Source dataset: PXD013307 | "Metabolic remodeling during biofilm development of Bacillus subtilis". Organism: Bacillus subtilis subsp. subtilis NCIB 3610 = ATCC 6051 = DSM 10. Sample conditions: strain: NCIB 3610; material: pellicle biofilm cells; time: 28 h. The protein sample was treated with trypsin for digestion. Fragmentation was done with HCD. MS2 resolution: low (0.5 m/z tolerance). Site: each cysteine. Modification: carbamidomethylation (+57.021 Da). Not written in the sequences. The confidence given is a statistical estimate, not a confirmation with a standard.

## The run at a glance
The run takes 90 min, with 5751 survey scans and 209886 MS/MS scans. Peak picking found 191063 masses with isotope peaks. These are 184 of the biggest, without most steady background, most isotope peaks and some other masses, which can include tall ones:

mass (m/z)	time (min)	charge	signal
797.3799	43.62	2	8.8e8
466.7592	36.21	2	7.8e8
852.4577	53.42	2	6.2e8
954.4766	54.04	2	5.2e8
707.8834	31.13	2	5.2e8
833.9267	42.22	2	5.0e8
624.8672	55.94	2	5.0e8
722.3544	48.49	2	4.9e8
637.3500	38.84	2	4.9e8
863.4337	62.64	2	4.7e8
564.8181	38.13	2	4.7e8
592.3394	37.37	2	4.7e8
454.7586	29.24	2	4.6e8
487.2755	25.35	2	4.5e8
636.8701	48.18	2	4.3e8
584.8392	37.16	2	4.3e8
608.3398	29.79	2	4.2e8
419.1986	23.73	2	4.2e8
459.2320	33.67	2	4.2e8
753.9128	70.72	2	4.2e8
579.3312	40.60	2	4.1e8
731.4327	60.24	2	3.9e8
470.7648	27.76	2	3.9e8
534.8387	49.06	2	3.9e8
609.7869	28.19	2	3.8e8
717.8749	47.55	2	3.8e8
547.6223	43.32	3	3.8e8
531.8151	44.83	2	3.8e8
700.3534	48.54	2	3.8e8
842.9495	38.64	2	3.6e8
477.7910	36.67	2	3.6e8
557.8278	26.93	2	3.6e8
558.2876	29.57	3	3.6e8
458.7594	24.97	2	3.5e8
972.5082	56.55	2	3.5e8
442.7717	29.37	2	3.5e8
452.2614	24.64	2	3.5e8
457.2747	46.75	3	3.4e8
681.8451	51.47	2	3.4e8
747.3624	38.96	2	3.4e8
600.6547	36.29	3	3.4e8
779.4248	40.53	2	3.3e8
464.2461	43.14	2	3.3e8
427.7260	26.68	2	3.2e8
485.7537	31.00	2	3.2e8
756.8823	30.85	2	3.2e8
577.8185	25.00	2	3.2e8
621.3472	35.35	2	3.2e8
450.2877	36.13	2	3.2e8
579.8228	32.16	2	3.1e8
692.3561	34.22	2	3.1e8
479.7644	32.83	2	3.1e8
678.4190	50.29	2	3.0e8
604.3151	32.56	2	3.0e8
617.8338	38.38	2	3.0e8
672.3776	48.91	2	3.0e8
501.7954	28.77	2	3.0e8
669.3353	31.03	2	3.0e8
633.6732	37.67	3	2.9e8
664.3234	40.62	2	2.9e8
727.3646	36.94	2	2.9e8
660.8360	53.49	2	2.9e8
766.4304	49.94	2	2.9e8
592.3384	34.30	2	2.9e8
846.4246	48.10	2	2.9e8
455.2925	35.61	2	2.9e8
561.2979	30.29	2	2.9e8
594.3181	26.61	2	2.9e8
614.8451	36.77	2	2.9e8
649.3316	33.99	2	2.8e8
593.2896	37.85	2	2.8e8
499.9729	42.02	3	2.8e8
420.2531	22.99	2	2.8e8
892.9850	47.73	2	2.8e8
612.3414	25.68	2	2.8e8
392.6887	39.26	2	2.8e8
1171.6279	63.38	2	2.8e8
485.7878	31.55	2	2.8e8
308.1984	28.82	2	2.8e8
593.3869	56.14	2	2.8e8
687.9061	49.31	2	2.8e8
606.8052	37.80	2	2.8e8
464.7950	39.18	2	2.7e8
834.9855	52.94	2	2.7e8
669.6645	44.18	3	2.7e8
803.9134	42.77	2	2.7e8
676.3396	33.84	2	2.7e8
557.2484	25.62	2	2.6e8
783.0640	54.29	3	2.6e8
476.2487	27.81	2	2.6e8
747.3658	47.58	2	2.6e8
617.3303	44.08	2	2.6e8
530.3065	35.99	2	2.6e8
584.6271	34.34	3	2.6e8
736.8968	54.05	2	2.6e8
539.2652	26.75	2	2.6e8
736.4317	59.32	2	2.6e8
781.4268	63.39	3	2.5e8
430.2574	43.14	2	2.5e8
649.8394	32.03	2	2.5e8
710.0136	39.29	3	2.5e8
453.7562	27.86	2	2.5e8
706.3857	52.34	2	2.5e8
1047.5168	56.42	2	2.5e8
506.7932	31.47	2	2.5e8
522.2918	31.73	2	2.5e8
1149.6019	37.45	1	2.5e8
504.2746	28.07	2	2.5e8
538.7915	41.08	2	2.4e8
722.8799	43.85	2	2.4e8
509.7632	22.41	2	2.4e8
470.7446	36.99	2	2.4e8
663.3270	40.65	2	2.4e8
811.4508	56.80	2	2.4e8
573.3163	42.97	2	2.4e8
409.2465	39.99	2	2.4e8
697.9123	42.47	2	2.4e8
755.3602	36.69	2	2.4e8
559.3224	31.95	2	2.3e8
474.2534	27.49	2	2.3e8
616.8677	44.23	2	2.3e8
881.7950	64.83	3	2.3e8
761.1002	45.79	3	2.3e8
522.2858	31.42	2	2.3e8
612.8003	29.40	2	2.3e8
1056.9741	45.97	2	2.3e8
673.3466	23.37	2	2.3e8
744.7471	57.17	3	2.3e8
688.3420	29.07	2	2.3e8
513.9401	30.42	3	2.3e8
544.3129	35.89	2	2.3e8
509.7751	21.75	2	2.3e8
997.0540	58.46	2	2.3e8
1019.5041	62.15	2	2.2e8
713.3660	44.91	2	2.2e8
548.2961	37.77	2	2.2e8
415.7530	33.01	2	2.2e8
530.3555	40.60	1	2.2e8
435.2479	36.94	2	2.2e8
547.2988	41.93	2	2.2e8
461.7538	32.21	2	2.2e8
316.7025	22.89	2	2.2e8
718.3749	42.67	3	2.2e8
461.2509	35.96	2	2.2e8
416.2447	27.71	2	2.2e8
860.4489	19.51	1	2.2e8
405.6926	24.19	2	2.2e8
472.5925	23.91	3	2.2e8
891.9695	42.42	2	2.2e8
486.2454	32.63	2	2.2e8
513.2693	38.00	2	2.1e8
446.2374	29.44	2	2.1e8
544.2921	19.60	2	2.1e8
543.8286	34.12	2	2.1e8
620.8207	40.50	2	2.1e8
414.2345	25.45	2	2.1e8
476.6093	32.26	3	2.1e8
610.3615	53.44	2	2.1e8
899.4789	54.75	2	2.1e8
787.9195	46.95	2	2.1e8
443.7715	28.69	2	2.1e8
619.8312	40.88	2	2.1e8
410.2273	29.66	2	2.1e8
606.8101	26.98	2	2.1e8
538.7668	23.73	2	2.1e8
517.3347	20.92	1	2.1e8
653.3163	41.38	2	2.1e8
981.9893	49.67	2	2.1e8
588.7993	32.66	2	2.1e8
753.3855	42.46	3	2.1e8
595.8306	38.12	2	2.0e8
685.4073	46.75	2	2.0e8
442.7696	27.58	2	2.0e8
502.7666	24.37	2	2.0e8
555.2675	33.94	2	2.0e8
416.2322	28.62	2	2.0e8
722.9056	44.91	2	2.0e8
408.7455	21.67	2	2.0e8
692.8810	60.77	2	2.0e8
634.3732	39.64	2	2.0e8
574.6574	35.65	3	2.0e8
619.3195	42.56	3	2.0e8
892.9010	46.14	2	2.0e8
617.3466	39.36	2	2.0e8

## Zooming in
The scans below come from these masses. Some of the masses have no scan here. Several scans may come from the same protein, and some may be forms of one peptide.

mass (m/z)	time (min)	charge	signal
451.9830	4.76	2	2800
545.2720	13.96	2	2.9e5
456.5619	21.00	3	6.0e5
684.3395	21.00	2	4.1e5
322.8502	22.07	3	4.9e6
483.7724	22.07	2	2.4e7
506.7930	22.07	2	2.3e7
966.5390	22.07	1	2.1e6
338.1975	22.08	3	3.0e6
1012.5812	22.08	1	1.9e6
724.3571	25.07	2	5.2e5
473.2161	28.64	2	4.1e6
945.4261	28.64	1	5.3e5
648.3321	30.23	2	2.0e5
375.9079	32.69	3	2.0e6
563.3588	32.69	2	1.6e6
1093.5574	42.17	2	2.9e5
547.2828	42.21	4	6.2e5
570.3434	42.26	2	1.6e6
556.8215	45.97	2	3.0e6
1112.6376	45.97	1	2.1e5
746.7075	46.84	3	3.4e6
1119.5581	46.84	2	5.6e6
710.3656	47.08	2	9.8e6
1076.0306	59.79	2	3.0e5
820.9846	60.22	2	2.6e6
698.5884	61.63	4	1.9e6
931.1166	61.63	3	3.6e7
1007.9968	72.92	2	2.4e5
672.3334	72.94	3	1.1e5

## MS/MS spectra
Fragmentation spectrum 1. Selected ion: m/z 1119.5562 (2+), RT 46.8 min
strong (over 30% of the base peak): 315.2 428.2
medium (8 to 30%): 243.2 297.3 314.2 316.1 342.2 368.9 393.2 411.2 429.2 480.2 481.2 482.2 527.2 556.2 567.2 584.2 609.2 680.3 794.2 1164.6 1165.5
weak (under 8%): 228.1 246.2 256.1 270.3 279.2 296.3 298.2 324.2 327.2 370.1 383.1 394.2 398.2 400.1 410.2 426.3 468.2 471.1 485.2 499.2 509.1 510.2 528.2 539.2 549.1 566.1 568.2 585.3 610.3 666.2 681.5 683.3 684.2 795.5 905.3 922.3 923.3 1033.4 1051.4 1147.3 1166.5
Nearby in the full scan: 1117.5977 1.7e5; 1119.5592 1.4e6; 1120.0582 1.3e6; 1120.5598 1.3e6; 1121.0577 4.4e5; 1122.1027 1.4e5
Potential peptides: {"NAELVGVYDINQQNAESFVK": 0.99}
From: Glucose-6-phosphate 3-dehydrogenase (ntdC, O07564)
Interpreted peaks: 228.1: y2-H2O; 246.2: y2; 297.3: b3-H2O; 315.2: b3; 393.2: y3; 400.1: a4; 410.2: b4-H2O; 411.2: b4-NH3; 428.2: b4; 429.2: b4 iso1; 480.2: y4; 481.2: y4 iso1; 499.2: a5; 509.1: b5-H2O; 510.2: b5-NH3; 527.2: b5; 528.2: b5 iso1; 556.2: a6; 567.2: b6-NH3; 568.2: b6-NH3 iso1; 584.2: b6; 585.3: b6 iso1; 609.2: y5; 666.2: b7-NH3; 680.3: y6; 681.5: y6 iso1; 683.3: b7; 794.2: y7; 905.3: y8-NH3; 922.3: y8; 1164.6: y10

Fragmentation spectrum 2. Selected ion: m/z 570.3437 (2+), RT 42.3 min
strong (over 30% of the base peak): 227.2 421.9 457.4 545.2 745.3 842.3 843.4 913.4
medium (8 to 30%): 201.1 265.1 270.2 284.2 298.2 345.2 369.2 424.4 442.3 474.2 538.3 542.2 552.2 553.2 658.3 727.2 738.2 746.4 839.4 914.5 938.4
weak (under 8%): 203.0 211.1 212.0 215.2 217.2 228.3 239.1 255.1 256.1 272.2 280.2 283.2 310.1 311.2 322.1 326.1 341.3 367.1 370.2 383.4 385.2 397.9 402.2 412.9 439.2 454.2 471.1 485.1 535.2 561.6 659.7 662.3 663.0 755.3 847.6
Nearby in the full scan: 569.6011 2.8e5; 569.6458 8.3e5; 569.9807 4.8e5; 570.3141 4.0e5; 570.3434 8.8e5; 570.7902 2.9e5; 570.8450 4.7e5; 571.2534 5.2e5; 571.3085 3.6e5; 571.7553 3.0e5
Potential peptides: {"LIAPSIAEGLR": 0.99}
From: Mannitol-1-phosphate 5-dehydrogenase (mtlD, P42957)
Interpreted peaks: 227.2: b2; 270.2: a3 or y2-H2O; 280.2: b3-H2O; 298.2: b3; 345.2: y3; 367.1: a4; 421.9: y8 2+; 454.2: a5; 457.4: y9 2+; 474.2: y4; 545.2: y5; 658.3: y6; 745.3: y7; 746.4: y7 iso1; 842.3: y8; 843.4: y8 iso1; 913.4: y9; 914.5: y9 iso1

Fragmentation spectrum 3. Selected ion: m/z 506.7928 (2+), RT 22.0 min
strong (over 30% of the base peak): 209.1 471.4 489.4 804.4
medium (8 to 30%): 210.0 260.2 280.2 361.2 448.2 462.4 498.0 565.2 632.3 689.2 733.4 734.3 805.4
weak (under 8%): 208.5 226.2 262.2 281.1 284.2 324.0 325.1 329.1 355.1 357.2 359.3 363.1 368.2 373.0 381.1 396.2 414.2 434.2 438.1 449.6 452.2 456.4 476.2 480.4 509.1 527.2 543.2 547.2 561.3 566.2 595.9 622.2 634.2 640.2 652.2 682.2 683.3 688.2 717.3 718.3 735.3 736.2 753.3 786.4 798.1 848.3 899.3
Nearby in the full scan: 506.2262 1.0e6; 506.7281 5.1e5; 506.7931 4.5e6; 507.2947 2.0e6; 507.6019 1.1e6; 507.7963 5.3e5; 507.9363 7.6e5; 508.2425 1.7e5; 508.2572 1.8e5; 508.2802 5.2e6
Potential peptides: {"AHATALSTIK": 0.99}
From: Glucose-6-phosphate 3-dehydrogenase (ntdC, O07564)
Interpreted peaks: 209.1: b2; 260.2: y2; 262.2: b3-H2O; 280.2: b3; 361.2: y3; 363.1: b4-H2O; 381.1: b4; 434.2: b5-H2O; 448.2: y4; 452.2: b5; 462.4: y9-H2O 2+; 471.4: y9 2+; 498.0: prec-H2O 2+; 547.2: b6-H2O; 561.3: y5; 565.2: b6; 566.2: b6 iso1; 632.3: y6; 634.2: b7-H2O; 652.2: b7; 733.4: y7; 734.3: y7 iso1; 753.3: b8; 786.4: y8-H2O; 804.4: y8; 805.4: y8 iso1; 848.3: b9-H2O

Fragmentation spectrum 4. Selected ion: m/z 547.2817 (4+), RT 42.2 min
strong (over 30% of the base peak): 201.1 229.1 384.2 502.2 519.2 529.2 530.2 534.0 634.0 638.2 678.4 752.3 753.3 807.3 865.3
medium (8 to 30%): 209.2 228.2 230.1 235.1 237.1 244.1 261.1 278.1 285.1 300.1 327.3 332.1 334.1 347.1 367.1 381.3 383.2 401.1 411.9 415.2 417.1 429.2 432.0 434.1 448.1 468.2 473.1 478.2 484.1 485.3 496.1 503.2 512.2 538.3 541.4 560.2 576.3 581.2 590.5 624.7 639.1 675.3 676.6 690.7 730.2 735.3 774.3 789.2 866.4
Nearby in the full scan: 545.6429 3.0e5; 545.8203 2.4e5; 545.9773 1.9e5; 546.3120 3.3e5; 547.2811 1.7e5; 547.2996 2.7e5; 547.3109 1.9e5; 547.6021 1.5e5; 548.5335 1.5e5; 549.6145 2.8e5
Potential peptides: {"HVLCEKPMAISLEEASIMK": 0.99}
From: Glucose-6-phosphate 3-dehydrogenase (ntdC, O07564)
Interpreted peaks: 209.2: a2; 237.1: b2; 261.1: y2-NH3; 278.1: y2; 384.2: b6 2+; 478.2: y4; 534.0: b9 2+; 590.5: b10 2+; 634.0: b11 2+; 678.4: y6; 774.3: y14 2+; 807.3: y7

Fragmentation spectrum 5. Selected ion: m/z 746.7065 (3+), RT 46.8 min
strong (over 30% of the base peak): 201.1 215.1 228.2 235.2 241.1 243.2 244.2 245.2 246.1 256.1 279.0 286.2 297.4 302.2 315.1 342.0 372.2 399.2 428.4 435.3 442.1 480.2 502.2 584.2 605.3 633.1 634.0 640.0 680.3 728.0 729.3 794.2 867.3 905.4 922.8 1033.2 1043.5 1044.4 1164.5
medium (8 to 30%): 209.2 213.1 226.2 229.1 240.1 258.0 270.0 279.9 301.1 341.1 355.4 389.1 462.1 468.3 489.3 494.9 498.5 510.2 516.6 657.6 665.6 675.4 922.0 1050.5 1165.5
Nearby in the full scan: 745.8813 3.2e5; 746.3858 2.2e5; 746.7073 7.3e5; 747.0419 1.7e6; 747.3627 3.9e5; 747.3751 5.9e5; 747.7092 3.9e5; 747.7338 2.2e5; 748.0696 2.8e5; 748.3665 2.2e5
The same neutral mass as scan 1, at another charge and at about the same time. Shared peaks include scan 1's b3, b6, y2, y4, y6, y7 and y10.
Potential peptides: {"NAELVGVYDINQQNAESFVK": 0.99}
From: Glucose-6-phosphate 3-dehydrogenase (ntdC, O07564)
Interpreted peaks: 246.1: y2; 315.1: b3; 341.1: y6 2+; 462.1: y4-H2O or y8 2+; 480.2: y4; 510.2: b5-NH3; 584.2: b6; 680.3: y6; 794.2: y7; 1050.5: y9; 1164.5: y10; 1165.5: y10 iso1

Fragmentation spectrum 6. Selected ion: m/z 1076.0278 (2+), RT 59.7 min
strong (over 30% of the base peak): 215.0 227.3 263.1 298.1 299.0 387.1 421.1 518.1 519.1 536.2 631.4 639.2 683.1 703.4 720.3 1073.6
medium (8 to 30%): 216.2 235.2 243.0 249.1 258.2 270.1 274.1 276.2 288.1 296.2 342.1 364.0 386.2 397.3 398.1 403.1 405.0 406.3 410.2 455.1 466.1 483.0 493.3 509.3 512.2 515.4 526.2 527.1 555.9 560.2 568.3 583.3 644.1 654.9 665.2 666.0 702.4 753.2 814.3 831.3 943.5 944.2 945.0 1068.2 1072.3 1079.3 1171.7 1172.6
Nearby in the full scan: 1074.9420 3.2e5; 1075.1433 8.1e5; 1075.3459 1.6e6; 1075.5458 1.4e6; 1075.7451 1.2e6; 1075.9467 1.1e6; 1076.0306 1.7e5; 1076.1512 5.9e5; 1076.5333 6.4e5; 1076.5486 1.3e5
Potential peptides: {"FDFTGDPEAVELQALIEEK": 0.99}
From: Mannitol-1-phosphate 5-dehydrogenase (mtlD, P42957)
Interpreted peaks: 235.2: a2; 263.1: b2; 276.2: y2; 405.0: y3; 410.2: b3; 493.3: b4-H2O; 518.1: y4; 568.3: b5; 631.4: y5; 665.2: b6-H2O; 683.1: b6; 702.4: y6; 943.5: y8; 945.0: y17 2+; 1072.3: y9; 1079.3: b10; 1171.7: y10

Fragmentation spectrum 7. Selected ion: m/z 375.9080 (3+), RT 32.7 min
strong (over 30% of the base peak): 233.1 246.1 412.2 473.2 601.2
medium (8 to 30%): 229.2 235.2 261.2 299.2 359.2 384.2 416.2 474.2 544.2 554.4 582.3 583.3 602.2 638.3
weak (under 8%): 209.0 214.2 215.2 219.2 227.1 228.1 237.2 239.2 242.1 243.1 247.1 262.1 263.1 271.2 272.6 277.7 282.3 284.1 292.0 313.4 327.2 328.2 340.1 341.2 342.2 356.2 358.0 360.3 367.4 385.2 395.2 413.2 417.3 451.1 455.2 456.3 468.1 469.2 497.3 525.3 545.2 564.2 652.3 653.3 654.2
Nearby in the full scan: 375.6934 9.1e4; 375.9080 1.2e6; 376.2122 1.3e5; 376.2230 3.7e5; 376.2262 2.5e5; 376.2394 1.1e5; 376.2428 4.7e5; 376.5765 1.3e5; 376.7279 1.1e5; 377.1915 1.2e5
Potential peptides: {"KIGIIGAGGIAR": 0.99}
From: Glucose-6-phosphate 3-dehydrogenase (ntdC, O07564)
Interpreted peaks: 214.2: a2; 242.1: b2; 246.1: y2; 271.2: a3; 299.2: b3; 359.2: y3; 360.3: y3 iso1; 384.2: b9 2+ or a4; 412.2: b4; 413.2: b4 iso1; 416.2: y4; 417.3: y4 iso1; 473.2: y5; 474.2: y5 iso1; 525.3: b5; 544.2: y6; 545.2: y6 iso1; 582.3: b6; 583.3: b6 iso1; 601.2: y7; 602.2: y7 iso1

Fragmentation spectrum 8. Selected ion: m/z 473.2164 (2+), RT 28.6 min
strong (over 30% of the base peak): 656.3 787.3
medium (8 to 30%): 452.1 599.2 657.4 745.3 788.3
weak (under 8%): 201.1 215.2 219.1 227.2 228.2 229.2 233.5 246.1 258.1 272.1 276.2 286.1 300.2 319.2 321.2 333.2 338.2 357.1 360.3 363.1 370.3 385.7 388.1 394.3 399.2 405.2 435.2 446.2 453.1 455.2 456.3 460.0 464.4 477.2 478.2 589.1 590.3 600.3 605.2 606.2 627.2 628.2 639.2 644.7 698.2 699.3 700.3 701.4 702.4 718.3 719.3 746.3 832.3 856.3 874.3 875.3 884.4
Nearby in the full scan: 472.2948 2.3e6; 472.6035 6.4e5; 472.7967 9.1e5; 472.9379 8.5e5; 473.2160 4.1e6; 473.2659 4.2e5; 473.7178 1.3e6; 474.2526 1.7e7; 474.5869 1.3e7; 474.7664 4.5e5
Potential peptides: {"ASMGFNYR": 0.99}
From: Glucose-6-phosphate 3-dehydrogenase (ntdC, O07564)
Interpreted peaks: 272.1: b3-H2O; 321.2: y2-NH3; 338.2: y2; 435.2: y3-NH3; 452.1: y3; 453.1: y3 iso1; 590.3: b6-H2O; 599.2: y4; 600.3: y4 iso1; 639.2: y5-NH3; 656.3: y5; 657.4: y5 iso1; 787.3: y6; 788.3: y6 iso1; 856.3: y7-H2O; 874.3: y7; 875.3: y7 iso1

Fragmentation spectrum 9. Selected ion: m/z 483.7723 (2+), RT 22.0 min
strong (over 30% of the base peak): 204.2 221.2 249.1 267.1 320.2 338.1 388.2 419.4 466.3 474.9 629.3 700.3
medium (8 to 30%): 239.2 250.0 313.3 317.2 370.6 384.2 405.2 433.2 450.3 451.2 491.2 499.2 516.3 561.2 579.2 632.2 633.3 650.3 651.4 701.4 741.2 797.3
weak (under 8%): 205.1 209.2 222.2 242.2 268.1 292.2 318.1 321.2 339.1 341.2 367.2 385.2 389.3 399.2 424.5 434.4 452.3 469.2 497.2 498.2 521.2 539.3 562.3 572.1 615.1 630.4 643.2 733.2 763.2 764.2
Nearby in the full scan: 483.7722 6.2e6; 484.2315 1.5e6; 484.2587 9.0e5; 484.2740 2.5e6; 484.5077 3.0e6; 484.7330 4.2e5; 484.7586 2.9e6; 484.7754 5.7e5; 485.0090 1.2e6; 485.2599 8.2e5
Potential peptides: {"EHALQALGK": 0.99}
From: Glucose-6-phosphate 3-dehydrogenase (ntdC, O07564)
Interpreted peaks: 204.2: y2; 239.2: a2; 249.1: b2-H2O; 267.1: b2; 317.2: y3; 320.2: b3-H2O; 338.1: b3; 388.2: y4; 389.3: y4 iso1; 419.4: y8 2+; 433.2: b4-H2O; 451.2: b4; 474.9: prec-H2O 2+; 516.3: y5; 561.2: b5-H2O; 579.2: b5; 629.3: y6; 630.4: y6 iso1; 632.2: b6-H2O; 650.3: b6; 651.4: b6 iso1; 700.3: y7; 701.4: y7 iso1

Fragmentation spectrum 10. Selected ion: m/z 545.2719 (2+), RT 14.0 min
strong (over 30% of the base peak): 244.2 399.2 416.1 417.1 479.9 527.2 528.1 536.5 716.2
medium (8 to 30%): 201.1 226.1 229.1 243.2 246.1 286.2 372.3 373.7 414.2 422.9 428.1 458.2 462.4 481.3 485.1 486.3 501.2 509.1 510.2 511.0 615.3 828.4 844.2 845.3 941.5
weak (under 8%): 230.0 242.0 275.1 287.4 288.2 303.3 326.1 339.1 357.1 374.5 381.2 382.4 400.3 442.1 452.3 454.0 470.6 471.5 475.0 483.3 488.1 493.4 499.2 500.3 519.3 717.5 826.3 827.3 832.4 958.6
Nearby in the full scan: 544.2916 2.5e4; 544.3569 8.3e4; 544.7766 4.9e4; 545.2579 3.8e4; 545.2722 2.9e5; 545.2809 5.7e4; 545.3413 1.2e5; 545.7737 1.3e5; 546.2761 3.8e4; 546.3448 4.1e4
Potential peptides: {"MNQTENKPK": 0.99}
From: Uncharacterized membrane protein YozB (yozB, O31845)
Interpreted peaks: 226.1: y2-H2O; 229.1: b2-NH3; 244.2: y2; 246.1: b2; 357.1: b3-NH3; 372.3: y3; 422.9: y7 2+; 458.2: b4-NH3; 479.9: y8 2+; 486.3: y4; 536.5: prec-H2O 2+; 615.3: y5; 828.4: b7-H2O; 941.5: y8-NH3; 958.6: y8

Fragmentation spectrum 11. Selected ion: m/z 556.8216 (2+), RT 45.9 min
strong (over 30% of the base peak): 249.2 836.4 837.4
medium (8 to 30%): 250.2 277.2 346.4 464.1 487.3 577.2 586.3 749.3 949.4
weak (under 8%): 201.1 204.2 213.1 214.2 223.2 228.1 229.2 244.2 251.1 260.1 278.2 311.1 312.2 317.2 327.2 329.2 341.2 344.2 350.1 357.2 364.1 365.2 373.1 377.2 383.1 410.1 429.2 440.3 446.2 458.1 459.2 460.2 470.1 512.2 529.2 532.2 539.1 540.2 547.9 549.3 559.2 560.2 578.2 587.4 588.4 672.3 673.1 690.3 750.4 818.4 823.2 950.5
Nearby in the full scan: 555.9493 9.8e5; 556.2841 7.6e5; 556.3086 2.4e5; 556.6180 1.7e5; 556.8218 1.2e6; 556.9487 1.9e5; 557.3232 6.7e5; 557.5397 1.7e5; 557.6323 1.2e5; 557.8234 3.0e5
Potential peptides: {"YLSYVNILK": 0.99}
From: Glucose-6-phosphate 3-dehydrogenase (ntdC, O07564)
Interpreted peaks: 249.2: a2; 260.1: y2; 277.2: b2; 364.1: b3; 487.3: y4; 586.3: y5; 587.4: y5 iso1; 749.3: y6; 750.4: y6 iso1; 818.4: y7-H2O; 836.4: y7; 837.4: y7 iso1; 949.4: y8 or b8-NH3

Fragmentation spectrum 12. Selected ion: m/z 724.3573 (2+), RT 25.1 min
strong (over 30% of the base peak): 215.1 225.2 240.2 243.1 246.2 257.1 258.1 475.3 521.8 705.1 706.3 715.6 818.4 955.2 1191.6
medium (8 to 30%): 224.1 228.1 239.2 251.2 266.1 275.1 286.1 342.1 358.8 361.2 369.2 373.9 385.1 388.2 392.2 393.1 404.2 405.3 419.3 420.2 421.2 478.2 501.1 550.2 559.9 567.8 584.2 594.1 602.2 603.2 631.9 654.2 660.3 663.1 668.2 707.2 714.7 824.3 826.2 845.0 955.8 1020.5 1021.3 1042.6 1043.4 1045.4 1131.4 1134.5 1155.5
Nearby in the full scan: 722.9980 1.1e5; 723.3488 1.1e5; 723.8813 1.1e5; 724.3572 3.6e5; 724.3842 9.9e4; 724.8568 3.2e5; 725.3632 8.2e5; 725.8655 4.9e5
Potential peptides: {"EIYSHLTEAEQK": 0.99}
From: Mannitol-1-phosphate 5-dehydrogenase (mtlD, P42957)
Interpreted peaks: 215.1: a2; 243.1: b2; 257.1: y2-H2O; 275.1: y2; 388.2: b3-H2O; 404.2: y3; 475.3: y4; 478.2: y8 2+ or b8-H2O 2+; 521.8: y9 2+; 602.2: a5; 705.1: y6; 715.6: prec-H2O 2+; 818.4: y7; 826.2: b7-H2O; 955.2: y8; 1042.6: y9; 1155.5: b10-H2O

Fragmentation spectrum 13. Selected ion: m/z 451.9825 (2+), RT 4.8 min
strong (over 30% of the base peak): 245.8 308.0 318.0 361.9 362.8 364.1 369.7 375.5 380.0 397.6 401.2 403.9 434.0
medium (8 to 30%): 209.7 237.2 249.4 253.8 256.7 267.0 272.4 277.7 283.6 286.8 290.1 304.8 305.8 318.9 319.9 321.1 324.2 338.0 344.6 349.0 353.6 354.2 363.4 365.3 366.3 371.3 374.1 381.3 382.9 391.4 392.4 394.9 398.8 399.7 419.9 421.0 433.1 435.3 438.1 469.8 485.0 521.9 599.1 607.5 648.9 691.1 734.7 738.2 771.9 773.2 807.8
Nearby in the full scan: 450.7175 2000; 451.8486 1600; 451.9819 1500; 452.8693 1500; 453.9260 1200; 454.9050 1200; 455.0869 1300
Potential peptides: no reliable match

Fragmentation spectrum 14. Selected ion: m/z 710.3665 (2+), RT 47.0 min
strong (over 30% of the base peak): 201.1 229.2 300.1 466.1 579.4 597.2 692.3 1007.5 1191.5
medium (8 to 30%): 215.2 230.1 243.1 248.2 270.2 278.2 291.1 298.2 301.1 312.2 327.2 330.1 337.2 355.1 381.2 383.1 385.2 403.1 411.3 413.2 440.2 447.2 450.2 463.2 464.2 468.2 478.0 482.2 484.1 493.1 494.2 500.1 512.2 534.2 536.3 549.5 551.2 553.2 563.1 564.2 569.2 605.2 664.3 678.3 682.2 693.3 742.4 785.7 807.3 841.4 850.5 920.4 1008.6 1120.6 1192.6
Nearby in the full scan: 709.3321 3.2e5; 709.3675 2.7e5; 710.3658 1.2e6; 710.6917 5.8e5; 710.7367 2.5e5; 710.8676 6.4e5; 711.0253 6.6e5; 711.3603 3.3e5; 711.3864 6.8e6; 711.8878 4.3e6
Relative to scan 4, this peptide measures about 766.38 Da lighter. Shared peaks include that scan's y2, y6 and y7.
Potential peptides: {"PMAISLEEASIMK": 0.99}
From: Glucose-6-phosphate 3-dehydrogenase (ntdC, O07564)
Interpreted peaks: 201.1: a2; 229.2: b2; 278.2: y2; 300.1: b3; 385.2: a4; 413.2: b4; 482.2: b5-H2O; 500.1: b5; 678.3: y6; 742.4: b7; 807.3: y7; 920.4: y8; 1007.5: y9; 1008.6: y9 iso1; 1120.6: y10; 1191.5: y11; 1192.6: y11 iso1

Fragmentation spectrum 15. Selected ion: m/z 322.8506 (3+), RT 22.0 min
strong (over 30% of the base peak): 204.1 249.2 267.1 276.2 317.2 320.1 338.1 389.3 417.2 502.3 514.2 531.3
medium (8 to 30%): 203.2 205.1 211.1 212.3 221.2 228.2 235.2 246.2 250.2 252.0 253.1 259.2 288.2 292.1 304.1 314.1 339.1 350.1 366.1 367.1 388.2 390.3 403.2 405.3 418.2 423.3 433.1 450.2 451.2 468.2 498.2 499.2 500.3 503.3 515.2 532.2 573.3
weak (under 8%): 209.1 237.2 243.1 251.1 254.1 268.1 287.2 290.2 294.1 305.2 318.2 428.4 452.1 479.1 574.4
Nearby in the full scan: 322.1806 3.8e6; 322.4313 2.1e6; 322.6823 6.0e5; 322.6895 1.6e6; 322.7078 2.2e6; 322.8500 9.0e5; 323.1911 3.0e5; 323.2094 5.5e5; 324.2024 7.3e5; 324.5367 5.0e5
The same neutral mass as scan 9, in a different charge state and at about the same time. The peaks in common include that scan's b2, b3, b4, y2, y3 and y4.
Potential peptides: {"EHALQALGK": 0.99}
From: Glucose-6-phosphate 3-dehydrogenase (ntdC, O07564)
Interpreted peaks: 204.1: y2; 267.1: b2; 290.2: b5 2+; 317.2: y3; 320.1: b3-H2O; 338.1: b3; 388.2: y4; 451.2: b4; 452.1: b4 iso1

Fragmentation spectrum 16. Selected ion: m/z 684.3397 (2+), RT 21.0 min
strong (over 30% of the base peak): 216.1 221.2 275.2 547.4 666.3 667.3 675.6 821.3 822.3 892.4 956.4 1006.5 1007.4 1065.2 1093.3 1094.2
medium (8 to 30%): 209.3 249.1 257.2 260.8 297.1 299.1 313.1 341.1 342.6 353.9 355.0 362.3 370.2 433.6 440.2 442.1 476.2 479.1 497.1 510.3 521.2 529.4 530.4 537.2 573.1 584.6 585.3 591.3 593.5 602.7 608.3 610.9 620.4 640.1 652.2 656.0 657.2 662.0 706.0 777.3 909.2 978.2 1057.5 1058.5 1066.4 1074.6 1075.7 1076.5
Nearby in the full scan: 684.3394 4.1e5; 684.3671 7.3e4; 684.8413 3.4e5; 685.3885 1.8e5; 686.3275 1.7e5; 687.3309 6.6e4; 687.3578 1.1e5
Potential peptides: {"FTWRDDANSKK": 0.99}
From: Glucose-6-phosphate 3-dehydrogenase (ntdC, O07564)
Interpreted peaks: 221.2: a2; 249.1: b2; 257.2: y2-H2O; 275.2: y2; 362.3: y3; 476.2: y4; 547.4: y5; 591.3: b4; 610.9: y10 2+; 675.6: prec-H2O 2+; 777.3: y7; 821.3: b6; 822.3: b6 iso1; 892.4: b7; 1006.5: b8; 1007.4: b8 iso1; 1076.5: b9-NH3; 1093.3: b9; 1094.2: b9 iso1

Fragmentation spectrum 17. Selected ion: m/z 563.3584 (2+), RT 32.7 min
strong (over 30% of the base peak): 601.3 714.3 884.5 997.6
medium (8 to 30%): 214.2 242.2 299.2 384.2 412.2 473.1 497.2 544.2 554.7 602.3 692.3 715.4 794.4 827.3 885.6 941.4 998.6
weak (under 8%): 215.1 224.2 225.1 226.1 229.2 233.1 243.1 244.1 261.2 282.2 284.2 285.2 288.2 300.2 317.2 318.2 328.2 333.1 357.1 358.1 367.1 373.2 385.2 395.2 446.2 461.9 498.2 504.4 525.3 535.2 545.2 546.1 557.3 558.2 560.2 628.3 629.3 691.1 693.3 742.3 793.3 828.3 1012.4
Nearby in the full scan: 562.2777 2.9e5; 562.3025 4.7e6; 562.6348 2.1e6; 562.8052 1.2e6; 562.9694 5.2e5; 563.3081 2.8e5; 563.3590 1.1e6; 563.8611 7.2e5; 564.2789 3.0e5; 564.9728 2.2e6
The same neutral mass as scan 7, in a different charge state and at about the same time. The peaks in common include scan 7's b2, b3, b4, b5, y5, y6 and y7.
Potential peptides: {"KIGIIGAGGIAR": 0.99}
From: Glucose-6-phosphate 3-dehydrogenase (ntdC, O07564)
Interpreted peaks: 214.2: a2; 224.2: b2-H2O; 242.2: b2; 282.2: b3-NH3; 299.2: b3; 384.2: a4; 395.2: b4-NH3; 412.2: b4; 473.1: y5; 497.2: a5; 525.3: b5; 544.2: y6; 601.3: y7; 602.3: y7 iso1; 714.3: y8; 715.4: y8 iso1; 827.3: y9; 828.3: y9 iso1; 884.5: y10; 885.6: y10 iso1; 997.6: y11; 998.6: y11 iso1

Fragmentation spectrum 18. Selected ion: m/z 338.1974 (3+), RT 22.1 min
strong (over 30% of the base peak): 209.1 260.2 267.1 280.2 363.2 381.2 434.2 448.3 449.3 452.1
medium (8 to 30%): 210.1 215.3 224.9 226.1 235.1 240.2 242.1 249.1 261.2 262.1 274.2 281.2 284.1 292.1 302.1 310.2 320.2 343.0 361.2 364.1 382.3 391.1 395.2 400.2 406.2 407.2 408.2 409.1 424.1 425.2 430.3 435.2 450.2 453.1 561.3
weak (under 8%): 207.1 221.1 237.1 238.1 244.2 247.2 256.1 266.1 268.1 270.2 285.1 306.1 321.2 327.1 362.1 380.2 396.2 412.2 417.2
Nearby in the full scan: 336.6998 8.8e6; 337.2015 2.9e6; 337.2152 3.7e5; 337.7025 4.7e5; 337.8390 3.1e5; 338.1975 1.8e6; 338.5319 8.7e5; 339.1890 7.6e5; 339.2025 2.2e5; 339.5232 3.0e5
Same neutral mass as scan 3, in a different charge state and at about the same time. The peaks in common include scan 3's b2, b3, b4, b5, y2, y3 and y4.
Potential peptides: {"AHATALSTIK": 0.99}
From: Glucose-6-phosphate 3-dehydrogenase (ntdC, O07564)
Interpreted peaks: 209.1: b2; 260.2: y2; 280.2: b3; 361.2: y3; 362.1: y3 iso1; 363.2: b4-H2O; 364.1: b4-H2O iso1; 381.2: b4; 430.3: y4-H2O; 434.2: b9 2+ or b5-H2O; 448.3: y4; 452.1: b5

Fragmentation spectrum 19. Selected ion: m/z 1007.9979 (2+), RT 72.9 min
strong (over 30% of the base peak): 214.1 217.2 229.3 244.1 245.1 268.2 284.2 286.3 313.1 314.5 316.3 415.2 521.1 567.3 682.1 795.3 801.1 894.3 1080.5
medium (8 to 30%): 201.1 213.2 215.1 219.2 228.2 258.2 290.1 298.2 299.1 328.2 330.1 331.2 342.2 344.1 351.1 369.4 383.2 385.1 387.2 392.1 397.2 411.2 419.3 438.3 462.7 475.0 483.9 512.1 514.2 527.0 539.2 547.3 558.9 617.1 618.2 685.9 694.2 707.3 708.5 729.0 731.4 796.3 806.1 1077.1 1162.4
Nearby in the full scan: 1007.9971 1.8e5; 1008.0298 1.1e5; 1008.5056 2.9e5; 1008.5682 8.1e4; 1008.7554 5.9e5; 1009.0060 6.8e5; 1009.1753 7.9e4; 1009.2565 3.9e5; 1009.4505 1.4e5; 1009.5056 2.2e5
Potential peptides: {"VSVEPFFEWVIDESGFK": 0.99}
From: Mannitol-1-phosphate 5-dehydrogenase (mtlD, P42957)
Interpreted peaks: 258.2: a3; 268.2: b3-H2O; 286.3: b3; 351.1: y3; 387.2: a4; 397.2: b4-H2O; 415.2: b4; 438.3: y4; 567.3: y5; 682.1: y6; 795.3: y7; 796.3: y7 iso1; 801.1: y13 2+; 894.3: y8; 1080.5: y9

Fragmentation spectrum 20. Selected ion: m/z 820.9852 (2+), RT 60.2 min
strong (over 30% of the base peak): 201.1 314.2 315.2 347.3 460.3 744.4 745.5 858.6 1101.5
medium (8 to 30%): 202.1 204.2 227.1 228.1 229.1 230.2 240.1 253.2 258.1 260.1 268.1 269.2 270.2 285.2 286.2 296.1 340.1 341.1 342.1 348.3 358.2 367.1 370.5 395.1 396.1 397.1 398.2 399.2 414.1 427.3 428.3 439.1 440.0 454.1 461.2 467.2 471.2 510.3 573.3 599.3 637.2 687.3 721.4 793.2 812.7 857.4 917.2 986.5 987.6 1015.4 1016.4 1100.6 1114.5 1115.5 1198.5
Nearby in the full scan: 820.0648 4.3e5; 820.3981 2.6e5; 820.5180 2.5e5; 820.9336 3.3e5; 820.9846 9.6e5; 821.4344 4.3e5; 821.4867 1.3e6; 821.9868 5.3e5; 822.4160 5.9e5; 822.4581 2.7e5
Potential peptides: {"SLIINNELGNILSIK": 0.99}
From: Glucose-6-phosphate 3-dehydrogenase (ntdC, O07564)
Interpreted peaks: 201.1: b2; 260.1: y2; 296.1: b3-H2O; 314.2: b3; 347.3: y3; 427.3: b4; 460.3: y4; 573.3: y5; 637.2: b6-H2O; 687.3: y6; 744.4: y7; 857.4: y8; 986.5: y9; 1100.6: y10

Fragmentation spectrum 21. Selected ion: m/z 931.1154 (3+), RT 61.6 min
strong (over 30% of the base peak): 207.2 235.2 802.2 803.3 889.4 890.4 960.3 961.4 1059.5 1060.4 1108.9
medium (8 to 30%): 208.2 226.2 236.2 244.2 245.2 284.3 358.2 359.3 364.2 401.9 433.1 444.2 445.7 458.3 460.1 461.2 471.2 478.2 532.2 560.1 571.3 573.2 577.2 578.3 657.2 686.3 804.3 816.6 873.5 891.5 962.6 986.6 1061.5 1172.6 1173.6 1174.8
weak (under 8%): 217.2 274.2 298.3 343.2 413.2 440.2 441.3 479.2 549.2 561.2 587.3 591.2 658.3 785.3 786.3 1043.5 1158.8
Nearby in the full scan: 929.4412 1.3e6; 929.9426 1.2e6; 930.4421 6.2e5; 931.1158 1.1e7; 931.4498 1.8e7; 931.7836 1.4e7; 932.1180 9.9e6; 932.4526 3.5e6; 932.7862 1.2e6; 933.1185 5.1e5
Potential peptides: {"SFENVDELIDASEGLIVASPNFCHK": 0.99}
From: Glucose-6-phosphate 3-dehydrogenase (ntdC, O07564)
Interpreted peaks: 207.2: a2; 217.2: b2-H2O; 235.2: b2; 284.3: y2; 364.2: b3; 401.9: y6 2+; 444.2: y3; 460.1: b4-H2O; 461.2: b4-NH3; 478.2: b4; 479.2: b4 iso1; 549.2: a5; 560.1: b5-NH3; 573.2: y4-H2O; 577.2: b5; 591.2: y4; 785.3: y6-NH3; 802.2: y6; 889.4: y7; 960.3: y8; 1059.5: y9; 1172.6: y10

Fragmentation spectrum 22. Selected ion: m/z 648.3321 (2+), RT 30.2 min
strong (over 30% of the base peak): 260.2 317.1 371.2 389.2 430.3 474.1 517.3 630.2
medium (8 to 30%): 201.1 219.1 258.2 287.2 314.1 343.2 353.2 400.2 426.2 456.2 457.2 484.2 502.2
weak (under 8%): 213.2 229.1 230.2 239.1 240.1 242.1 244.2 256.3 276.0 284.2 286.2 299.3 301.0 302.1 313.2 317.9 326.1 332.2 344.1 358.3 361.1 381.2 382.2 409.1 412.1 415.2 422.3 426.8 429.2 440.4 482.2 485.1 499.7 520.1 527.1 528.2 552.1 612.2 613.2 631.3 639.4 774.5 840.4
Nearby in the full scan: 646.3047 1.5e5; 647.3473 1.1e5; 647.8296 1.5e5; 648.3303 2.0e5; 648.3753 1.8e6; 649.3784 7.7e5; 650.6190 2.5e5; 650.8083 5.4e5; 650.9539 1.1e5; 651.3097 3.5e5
Potential peptides: {"MKEIEFEEIK": 0.80}
From: Uncharacterized protein (J5227_23850, A0A8I2BBJ6), if the peptide is right
Interpreted peaks: 260.2: y2 or b2; 361.1: a3; 371.2: b3-H2O; 389.2: y3 or b3; 484.2: b4-H2O; 502.2: b4; 613.2: b5-H2O

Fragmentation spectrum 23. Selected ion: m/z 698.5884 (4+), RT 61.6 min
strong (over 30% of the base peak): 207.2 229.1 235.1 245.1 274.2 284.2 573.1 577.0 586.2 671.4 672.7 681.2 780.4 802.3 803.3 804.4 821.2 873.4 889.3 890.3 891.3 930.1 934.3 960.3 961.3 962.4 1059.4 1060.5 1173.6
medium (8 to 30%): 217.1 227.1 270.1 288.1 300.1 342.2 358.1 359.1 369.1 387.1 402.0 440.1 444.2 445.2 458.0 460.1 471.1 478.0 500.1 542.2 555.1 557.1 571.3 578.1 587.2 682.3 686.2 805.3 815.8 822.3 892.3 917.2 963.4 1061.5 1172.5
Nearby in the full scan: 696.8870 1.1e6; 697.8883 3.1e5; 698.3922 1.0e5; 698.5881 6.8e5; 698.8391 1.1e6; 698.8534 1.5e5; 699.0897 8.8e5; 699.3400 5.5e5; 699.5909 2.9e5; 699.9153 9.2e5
The same neutral mass as scan 21, at another charge and at about the same time. The peaks in common include scan 21's b5, y2, y3, y6, y7, y8, y9 and y10.
Potential peptides: {"SFENVDELIDASEGLIVASPNFCHK": 0.99}
From: Glucose-6-phosphate 3-dehydrogenase (ntdC, O07564)
Interpreted peaks: 217.1: b2-H2O; 235.1: b2; 284.2: y2; 444.2: y3; 460.1: b4-H2O; 478.0: b4; 577.0: b5; 780.4: y14 2+; 802.3: y6; 815.8: y15 2+; 821.2: b7; 822.3: b7 iso1; 873.4: y16 2+; 889.3: y7; 934.3: b8; 960.3: y8; 961.3: y8 iso1; 1059.4: y9; 1172.5: y10

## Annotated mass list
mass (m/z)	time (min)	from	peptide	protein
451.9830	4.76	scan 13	unlabelled	-
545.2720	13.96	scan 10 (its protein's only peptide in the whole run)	MNQTENKPK	yozB (rests on one peptide)
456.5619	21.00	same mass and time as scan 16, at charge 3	FTWRDDANSKK	ntdC
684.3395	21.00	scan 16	FTWRDDANSKK	ntdC
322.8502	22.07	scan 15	EHALQALGK	ntdC
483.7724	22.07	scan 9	EHALQALGK	ntdC
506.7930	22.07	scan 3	AHATALSTIK	ntdC
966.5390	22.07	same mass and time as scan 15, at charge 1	EHALQALGK	ntdC
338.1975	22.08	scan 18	AHATALSTIK	ntdC
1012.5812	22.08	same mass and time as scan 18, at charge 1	AHATALSTIK	ntdC
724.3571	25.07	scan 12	EIYSHLTEAEQK	mtlD
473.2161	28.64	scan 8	ASMGFNYR	ntdC
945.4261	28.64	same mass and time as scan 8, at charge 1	ASMGFNYR	ntdC
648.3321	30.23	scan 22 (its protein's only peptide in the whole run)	MKEIEFEEIK (uncertain)	Uncharacterized protein (A0A8I2BBJ6), if the peptide is right (rests on one peptide)
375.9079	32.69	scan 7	KIGIIGAGGIAR	ntdC
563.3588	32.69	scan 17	KIGIIGAGGIAR	ntdC
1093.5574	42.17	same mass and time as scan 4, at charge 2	HVLCEKPMAISLEEASIMK	ntdC
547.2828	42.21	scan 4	HVLCEKPMAISLEEASIMK	ntdC
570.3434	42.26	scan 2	LIAPSIAEGLR	mtlD
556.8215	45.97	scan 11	YLSYVNILK	ntdC
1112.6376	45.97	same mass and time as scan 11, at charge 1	YLSYVNILK	ntdC
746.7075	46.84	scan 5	NAELVGVYDINQQNAESFVK	ntdC
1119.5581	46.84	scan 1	NAELVGVYDINQQNAESFVK	ntdC
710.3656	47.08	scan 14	PMAISLEEASIMK	ntdC
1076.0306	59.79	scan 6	FDFTGDPEAVELQALIEEK	mtlD
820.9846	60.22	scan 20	SLIINNELGNILSIK	ntdC
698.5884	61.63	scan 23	SFENVDELIDASEGLIVASPNFCHK	ntdC
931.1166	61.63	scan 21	SFENVDELIDASEGLIVASPNFCHK	ntdC
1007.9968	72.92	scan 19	VSVEPFFEWVIDESGFK	mtlD
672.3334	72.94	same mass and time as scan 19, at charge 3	VSVEPFFEWVIDESGFK	mtlD

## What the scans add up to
- Scans 1, 3, 4, 5, 7, 8, 9, 11, 14, 15, 16, 17, 18, 20, 21 and 23: 11 peptides of Glucose-6-phosphate 3-dehydrogenase (ntdC, O07564). These scans cover residues 3-44, 50-83, 86-104, 114-145 and 159-169 of its 350 residues.
- Scans 2, 6, 12 and 19: 4 peptides of Mannitol-1-phosphate 5-dehydrogenase (mtlD, P42957). These scans cover residues 96-106, 132-143, 171-187 and 327-345 of its 373 residues.